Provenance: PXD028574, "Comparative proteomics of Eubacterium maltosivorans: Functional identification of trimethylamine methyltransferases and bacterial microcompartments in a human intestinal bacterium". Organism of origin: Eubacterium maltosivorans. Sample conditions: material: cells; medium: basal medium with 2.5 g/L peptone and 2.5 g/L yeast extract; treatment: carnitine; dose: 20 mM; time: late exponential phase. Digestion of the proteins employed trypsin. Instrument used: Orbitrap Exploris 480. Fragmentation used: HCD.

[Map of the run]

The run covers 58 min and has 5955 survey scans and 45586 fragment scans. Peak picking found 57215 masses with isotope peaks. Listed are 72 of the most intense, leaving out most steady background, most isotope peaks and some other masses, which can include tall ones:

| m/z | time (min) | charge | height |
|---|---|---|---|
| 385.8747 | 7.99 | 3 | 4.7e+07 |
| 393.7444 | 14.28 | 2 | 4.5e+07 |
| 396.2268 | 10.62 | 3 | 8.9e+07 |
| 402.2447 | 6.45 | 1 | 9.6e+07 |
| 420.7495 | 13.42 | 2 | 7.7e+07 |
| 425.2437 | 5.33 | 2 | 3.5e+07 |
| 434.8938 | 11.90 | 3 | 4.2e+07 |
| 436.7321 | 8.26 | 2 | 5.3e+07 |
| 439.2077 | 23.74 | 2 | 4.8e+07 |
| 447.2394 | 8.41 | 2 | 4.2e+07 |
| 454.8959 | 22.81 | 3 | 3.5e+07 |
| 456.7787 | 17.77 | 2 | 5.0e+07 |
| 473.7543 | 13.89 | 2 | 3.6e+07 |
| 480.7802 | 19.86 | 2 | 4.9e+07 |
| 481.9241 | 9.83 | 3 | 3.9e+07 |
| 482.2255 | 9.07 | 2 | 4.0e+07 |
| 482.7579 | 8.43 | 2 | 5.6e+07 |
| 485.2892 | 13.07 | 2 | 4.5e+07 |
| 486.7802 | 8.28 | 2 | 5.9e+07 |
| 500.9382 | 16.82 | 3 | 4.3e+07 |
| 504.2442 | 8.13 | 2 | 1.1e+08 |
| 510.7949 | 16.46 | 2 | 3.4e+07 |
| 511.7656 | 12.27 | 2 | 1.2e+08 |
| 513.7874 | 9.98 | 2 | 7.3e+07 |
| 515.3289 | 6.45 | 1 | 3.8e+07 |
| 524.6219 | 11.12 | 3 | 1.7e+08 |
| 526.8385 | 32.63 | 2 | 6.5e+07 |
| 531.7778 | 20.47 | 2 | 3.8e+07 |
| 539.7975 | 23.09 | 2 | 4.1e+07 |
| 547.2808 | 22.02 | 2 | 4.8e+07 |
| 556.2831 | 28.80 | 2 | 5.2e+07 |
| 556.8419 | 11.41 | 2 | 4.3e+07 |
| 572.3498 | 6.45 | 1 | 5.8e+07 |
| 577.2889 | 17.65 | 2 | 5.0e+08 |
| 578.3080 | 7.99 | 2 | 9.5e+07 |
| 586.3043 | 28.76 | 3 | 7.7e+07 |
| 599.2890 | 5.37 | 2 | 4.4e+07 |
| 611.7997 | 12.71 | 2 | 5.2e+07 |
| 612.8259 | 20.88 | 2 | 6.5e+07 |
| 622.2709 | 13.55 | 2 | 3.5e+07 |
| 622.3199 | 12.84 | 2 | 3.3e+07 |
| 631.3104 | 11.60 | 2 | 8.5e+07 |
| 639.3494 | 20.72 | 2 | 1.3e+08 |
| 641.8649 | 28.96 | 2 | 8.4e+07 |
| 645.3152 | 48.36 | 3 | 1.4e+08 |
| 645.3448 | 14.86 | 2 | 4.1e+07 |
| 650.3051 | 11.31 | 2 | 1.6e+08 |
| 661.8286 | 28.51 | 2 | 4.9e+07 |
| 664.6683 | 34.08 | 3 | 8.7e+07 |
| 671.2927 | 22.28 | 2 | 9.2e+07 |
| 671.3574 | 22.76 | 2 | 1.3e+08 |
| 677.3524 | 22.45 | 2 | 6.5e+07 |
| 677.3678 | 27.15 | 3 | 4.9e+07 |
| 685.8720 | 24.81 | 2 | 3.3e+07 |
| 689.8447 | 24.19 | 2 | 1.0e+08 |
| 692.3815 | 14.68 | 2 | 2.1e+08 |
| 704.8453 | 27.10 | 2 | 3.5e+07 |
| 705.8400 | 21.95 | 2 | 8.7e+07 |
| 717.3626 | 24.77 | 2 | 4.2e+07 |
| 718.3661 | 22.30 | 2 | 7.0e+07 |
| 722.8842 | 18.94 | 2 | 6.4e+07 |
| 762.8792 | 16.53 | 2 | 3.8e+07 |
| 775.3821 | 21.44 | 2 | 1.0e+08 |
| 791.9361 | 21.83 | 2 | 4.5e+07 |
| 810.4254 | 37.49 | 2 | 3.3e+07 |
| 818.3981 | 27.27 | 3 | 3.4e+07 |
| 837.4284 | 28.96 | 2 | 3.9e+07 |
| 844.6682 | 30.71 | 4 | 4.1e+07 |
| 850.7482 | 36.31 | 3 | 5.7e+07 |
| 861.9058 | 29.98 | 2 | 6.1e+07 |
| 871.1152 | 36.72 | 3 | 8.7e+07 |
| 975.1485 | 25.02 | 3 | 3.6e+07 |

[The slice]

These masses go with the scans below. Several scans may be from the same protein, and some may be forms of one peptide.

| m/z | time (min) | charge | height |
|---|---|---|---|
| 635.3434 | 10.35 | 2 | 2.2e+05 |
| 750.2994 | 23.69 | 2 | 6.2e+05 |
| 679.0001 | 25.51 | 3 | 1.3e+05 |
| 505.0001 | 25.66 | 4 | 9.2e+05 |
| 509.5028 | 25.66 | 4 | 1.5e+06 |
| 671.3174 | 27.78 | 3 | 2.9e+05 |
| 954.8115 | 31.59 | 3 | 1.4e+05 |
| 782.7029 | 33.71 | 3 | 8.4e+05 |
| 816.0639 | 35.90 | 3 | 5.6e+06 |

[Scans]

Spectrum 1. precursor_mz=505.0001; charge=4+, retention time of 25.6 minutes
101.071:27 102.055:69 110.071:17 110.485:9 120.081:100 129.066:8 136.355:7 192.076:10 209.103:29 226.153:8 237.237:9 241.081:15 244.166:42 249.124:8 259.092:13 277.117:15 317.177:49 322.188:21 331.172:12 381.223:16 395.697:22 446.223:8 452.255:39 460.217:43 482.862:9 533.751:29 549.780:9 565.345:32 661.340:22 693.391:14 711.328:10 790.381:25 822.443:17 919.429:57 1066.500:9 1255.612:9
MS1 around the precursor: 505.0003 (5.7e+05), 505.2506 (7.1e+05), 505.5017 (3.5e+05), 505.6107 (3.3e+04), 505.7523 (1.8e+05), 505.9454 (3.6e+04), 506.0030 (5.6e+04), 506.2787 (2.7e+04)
Ion assignments:
y2 244.166
y3 381.223
y4 452.255
y5 565.345
y6 693.391
y7 822.443
y9²⁺ 549.780
b2 209.103
b8 661.340
b8²⁺ 331.172
b9 790.381
b9²⁺ 395.697
b10 919.429
b10²⁺ 460.217
b11 1066.500
b11²⁺ 533.751
y2-H2O 226.153
internal GA 129.066
internal EE-H2O 241.081
internal EF-CO 249.124
internal EE 259.092
internal EF 277.117
internal IAH 322.188
imm Q 101.071
imm E 102.055
imm H 110.071
imm F 120.081
Potential peptides:
1. AHGAGLT(-h2o)AEEFEEQIAHPK (low, 60%)
2. AHGAGLTAE(-h2o)EFEEQIAHPK (very low, 20%)
Protein: Dihydrodipicolinate reductase (CPZ25_000470, A0A4P9C3A1), if the peptide is right

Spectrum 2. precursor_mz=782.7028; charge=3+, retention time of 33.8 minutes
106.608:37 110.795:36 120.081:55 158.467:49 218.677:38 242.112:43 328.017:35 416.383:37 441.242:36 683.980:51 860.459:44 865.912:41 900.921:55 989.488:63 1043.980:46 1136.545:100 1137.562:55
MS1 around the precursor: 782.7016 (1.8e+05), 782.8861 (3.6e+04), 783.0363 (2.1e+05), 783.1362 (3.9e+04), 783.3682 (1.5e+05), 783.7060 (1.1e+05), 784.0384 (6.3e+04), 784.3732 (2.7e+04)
Ion assignments:
y7 860.459
y8 989.488
y9 1136.545
y15²⁺ 900.921
y18²⁺ 1043.980
b3-H2O 242.112
imm F 120.081
Potential peptides:
1. GTTGTQASFMDLFENDQEKVK (high, 90%)
Protein: Adenylosuccinate lyase (CPZ25_008165, A0A4P9C7A2)

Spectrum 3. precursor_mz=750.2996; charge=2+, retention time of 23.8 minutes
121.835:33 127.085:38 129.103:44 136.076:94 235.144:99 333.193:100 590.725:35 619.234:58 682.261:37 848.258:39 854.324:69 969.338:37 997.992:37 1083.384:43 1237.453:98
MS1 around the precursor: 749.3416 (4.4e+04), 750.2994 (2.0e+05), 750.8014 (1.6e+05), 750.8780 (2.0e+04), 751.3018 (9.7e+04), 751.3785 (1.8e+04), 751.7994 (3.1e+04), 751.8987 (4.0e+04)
Ion assignments:
y2 333.193
y5 682.261
y7 854.324
y8 969.338
y9 1083.384
y10²⁺ 590.725
y11 1237.453
y11²⁺ 619.234
y1-H2O 129.103
a2 235.144
imm Y 136.076
Potential peptides:
1. VYGPNDGDMCDWK (very high, 99%)
Protein: Dihydrodipicolinate reductase (CPZ25_000470, A0A4P9C3A1)

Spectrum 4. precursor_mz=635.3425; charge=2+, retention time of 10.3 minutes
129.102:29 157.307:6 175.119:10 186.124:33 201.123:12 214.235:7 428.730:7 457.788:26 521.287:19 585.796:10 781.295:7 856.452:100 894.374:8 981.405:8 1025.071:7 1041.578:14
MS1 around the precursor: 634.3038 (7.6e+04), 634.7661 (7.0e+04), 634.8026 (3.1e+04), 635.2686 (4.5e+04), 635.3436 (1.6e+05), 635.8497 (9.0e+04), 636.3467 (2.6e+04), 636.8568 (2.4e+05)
Ion assignments:
y1 175.119
y7 856.452
y7²⁺ 428.730
y9 1041.578
y9²⁺ 521.287
a2 201.123
internal GK 186.124
Potential peptides:
1. VEGKPNDLIER (high, 90%)
Protein: Adenylosuccinate lyase (CPZ25_008165, A0A4P9C7A2)

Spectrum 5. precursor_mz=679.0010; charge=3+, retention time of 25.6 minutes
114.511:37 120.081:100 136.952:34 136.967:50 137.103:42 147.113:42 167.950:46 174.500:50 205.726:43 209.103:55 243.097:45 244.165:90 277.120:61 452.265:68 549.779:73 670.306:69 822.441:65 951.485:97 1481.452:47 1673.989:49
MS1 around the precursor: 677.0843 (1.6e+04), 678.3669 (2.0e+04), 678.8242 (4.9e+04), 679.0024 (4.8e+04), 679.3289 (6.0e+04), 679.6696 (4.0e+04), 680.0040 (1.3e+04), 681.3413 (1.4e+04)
Ion assignments:
y1 147.113
y2 244.165
y4 452.265
y7 822.441
y8 951.485
y9²⁺ 549.779
b2 209.103
y11-NH3²⁺ 670.306
imm F 120.081
Potential peptides:
1. AHGAGLTAEEFEEQIAHPK (high, 90%)
Protein: Dihydrodipicolinate reductase (CPZ25_000470, A0A4P9C3A1)

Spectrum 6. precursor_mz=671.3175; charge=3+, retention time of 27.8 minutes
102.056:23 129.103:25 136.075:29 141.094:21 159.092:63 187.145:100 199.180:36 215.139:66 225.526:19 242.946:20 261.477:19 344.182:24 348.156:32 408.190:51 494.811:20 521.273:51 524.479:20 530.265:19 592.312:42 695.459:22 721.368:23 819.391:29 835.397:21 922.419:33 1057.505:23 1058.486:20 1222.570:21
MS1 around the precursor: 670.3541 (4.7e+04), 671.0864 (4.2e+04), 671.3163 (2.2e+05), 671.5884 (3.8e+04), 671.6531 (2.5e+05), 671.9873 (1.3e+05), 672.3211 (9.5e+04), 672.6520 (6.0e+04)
Ion assignments:
y3 408.190
y4 521.273
y5 592.312
y6 721.368
y7 835.397
y8 922.419
y10 1222.570
b2 215.139
b3 344.182
y1-H2O 129.103
a2 187.145
internal PSY 348.156
imm E 102.056
imm Y 136.075
imm W 159.092
Potential peptides:
1. TLEPSYVWNSNEALC(pam)SK (moderate, 75%)
Protein: Dihydrodipicolinate reductase (CPZ25_000470, A0A4P9C3A1), if the peptide is right

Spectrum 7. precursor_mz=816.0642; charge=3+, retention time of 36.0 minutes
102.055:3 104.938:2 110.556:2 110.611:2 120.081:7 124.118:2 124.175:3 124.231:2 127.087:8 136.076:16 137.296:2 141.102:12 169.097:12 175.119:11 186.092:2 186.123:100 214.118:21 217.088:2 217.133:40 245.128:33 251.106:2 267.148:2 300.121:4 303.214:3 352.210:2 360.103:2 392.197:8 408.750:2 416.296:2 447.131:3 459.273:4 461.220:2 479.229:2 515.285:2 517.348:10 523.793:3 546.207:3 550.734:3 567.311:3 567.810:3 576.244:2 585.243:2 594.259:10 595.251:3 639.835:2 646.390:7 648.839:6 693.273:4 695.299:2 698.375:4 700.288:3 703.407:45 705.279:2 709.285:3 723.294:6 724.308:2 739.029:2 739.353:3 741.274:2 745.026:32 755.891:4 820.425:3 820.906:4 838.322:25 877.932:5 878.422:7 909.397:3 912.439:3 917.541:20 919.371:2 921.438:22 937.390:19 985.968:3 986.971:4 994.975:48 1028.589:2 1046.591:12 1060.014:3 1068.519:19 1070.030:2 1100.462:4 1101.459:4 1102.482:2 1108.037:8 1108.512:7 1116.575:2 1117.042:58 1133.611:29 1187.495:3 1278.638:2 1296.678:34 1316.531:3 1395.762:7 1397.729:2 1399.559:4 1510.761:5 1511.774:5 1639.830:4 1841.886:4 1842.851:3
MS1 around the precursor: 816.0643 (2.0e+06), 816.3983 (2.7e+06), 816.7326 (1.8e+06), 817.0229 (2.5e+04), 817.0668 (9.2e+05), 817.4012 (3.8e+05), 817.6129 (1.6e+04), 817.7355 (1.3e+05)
Ion assignments:
y1 175.119
y2 303.214
y3 416.296
y4 517.348
y5 646.390
y6 703.407
y6²⁺ 352.210
y7²⁺ 408.750
y8 917.541
y8²⁺ 459.273
y9 1046.591
y9²⁺ 523.793
y10 1133.611
y10²⁺ 567.311
y11 1296.678
y11²⁺ 648.839
y12 1395.762
y12²⁺ 698.375
y13 1510.761
y13²⁺ 755.891
y14 1639.830
y14²⁺ 820.425
y15²⁺ 877.932
y16 1841.886
y16²⁺ 921.438
y17²⁺ 994.975
y18²⁺ 1068.519
y19²⁺ 1117.042
y19³⁺ 745.026
b2 214.118
y9-H2O 1028.589
y9-NH3²⁺ 515.285
y10-NH3 1116.575
y11-H2O²⁺ 639.835
y16-H2O²⁺ 912.439
y17-H2O²⁺ 985.968
y18-NH3²⁺ 1060.014
y19-H2O²⁺ 1108.037
y19-NH3²⁺ 1108.512
b8-NH3 919.371
a2 186.123
internal PF-CO 217.133
internal PF 245.128
internal DED 360.103
internal PFF 392.197
internal PFFS 479.229
internal PFFSD 594.259
internal PFFSDE 723.294
imm E 102.055
imm F 120.081
imm Y 136.076
y10²⁺ isotope 567.810
y13 isotope 1511.774
Potential peptides:
1. NVPFFSDEDVYSETLGETIKR (very high, 99%)
Protein: Dihydrodipicolinate reductase (CPZ25_000470, A0A4P9C3A1)

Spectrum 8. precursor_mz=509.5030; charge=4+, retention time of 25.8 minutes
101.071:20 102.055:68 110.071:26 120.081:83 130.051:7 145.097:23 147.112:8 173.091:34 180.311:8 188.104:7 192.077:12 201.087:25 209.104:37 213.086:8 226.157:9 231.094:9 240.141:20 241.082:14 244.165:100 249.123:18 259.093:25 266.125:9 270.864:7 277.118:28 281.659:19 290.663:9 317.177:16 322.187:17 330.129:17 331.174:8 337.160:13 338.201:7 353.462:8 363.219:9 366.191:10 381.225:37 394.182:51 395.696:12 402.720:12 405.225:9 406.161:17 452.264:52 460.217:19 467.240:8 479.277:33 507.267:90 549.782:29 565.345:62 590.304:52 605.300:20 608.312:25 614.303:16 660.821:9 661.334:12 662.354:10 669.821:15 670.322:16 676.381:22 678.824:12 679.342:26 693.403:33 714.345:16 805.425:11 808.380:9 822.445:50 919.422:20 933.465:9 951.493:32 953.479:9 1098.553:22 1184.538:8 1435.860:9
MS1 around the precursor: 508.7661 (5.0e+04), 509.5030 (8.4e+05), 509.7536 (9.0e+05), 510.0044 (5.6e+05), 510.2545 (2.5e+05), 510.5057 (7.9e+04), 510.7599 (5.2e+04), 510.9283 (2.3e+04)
The same neutral mass as scan 5, in a different charge state and at about the same time. Shared peaks include scan 5's b2, y1, y2, y4, y7, y8 and y9²⁺.
Ion assignments:
y1 147.112
y2 244.165
y3 381.225
y4 452.264
y5 565.345
y6 693.403
y7 822.445
y8 951.493
y9 1098.553
y9²⁺ 549.782
y10²⁺ 614.303
y11²⁺ 678.824
y12²⁺ 714.345
b2 209.104
b3 266.125
b4 337.160
b5 394.182
b6 507.267
b7 608.312
b8 679.342
b9 808.380
y2-H2O 226.157
y6-NH3 676.381
y7-NH3 805.425
y7-H2O²⁺ 402.720
y8-H2O 933.465
y8-H2O²⁺ 467.240
y10-H2O²⁺ 605.300
y11-H2O²⁺ 669.821
y11-NH3²⁺ 670.322
b7-H2O 590.304
b8-H2O 661.334
b8-H2O²⁺ 331.174
b9-H2O²⁺ 395.696
b10-H2O 919.422
b10-H2O²⁺ 460.217
a5 366.191
internal TA-CO 145.097
internal TA 173.091
internal AE 201.087
internal EE-H2O 241.082
internal EF-CO 249.123
internal EE 259.093
internal EF 277.118
internal IAH 322.187
internal AEE 330.129
internal EEF 406.161
imm Q 101.071
imm E 102.055
imm H 110.071
imm F 120.081
Potential peptides:
1. AHGAGLTAEEFEEQIAHPK (very high, 99%)
Protein: Dihydrodipicolinate reductase (CPZ25_000470, A0A4P9C3A1)

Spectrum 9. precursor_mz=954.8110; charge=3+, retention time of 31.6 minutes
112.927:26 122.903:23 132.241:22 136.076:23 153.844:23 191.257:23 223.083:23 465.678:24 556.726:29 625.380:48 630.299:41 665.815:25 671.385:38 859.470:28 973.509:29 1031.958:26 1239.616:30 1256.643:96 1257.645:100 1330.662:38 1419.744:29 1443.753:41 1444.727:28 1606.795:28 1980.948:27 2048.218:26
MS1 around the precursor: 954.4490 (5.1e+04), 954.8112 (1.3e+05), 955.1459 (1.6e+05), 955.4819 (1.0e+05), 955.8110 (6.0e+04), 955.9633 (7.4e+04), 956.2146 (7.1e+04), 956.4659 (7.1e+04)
Ion assignments:
y6 671.385
y8 859.470
y9 973.509
y11 1256.643
b6 625.380
b11²⁺ 630.299
b12 1330.662
b12²⁺ 665.815
b13 1443.753
b14 1606.795
y11-NH3 1239.616
imm Y 136.076
y11 isotope 1257.645
Potential peptides:
1. RGINAITTC(pam)EEAIYPWNTSPAITNR (very low, 35%)
Protein: Dihydrodipicolinate reductase (CPZ25_000470, A0A4P9C3A1), if the peptide is right

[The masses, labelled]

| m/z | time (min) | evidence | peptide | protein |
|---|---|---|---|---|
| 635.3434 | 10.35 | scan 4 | VEGKPNDLIER | Adenylosuccinate lyase (A0A4P9C7A2) |
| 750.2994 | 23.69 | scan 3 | VYGPNDGDMCDWK | Dihydrodipicolinate reductase (A0A4P9C3A1) |
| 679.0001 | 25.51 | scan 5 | AHGAGLTAEEFEEQIAHPK | Dihydrodipicolinate reductase (A0A4P9C3A1) |
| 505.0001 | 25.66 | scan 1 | AHGAGLT(-h2o)AEEFEEQIAHPK (uncertain) | Dihydrodipicolinate reductase (A0A4P9C3A1), if the peptide is right |
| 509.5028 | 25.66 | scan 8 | AHGAGLTAEEFEEQIAHPK | Dihydrodipicolinate reductase (A0A4P9C3A1) |
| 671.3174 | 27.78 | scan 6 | TLEPSYVWNSNEALC(pam)SK (uncertain) | Dihydrodipicolinate reductase (A0A4P9C3A1), if the peptide is right |
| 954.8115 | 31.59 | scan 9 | RGINAITTC(pam)EEAIYPWNTSPAITNR (only a guess) | Dihydrodipicolinate reductase (A0A4P9C3A1), if the peptide is right |
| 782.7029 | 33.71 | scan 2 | GTTGTQASFMDLFENDQEKVK | Adenylosuccinate lyase (A0A4P9C7A2) |
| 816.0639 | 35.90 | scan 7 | NVPFFSDEDVYSETLGETIKR | Dihydrodipicolinate reductase (A0A4P9C3A1) |

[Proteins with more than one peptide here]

- Scans 2 and 4: 2 peptides of Adenylosuccinate lyase (CPZ25_008165, A0A4P9C7A2). These scans cover residues 192-212 and 408-418 of its 477 residues.
- Scans 3, 5, 7 and 8: 3 peptides of Dihydrodipicolinate reductase (CPZ25_000470, A0A4P9C3A1). These scans cover residues 178-196, 225-245 and 273-285 of its 347 residues. Scans 1, 6 and 9 may belong here too.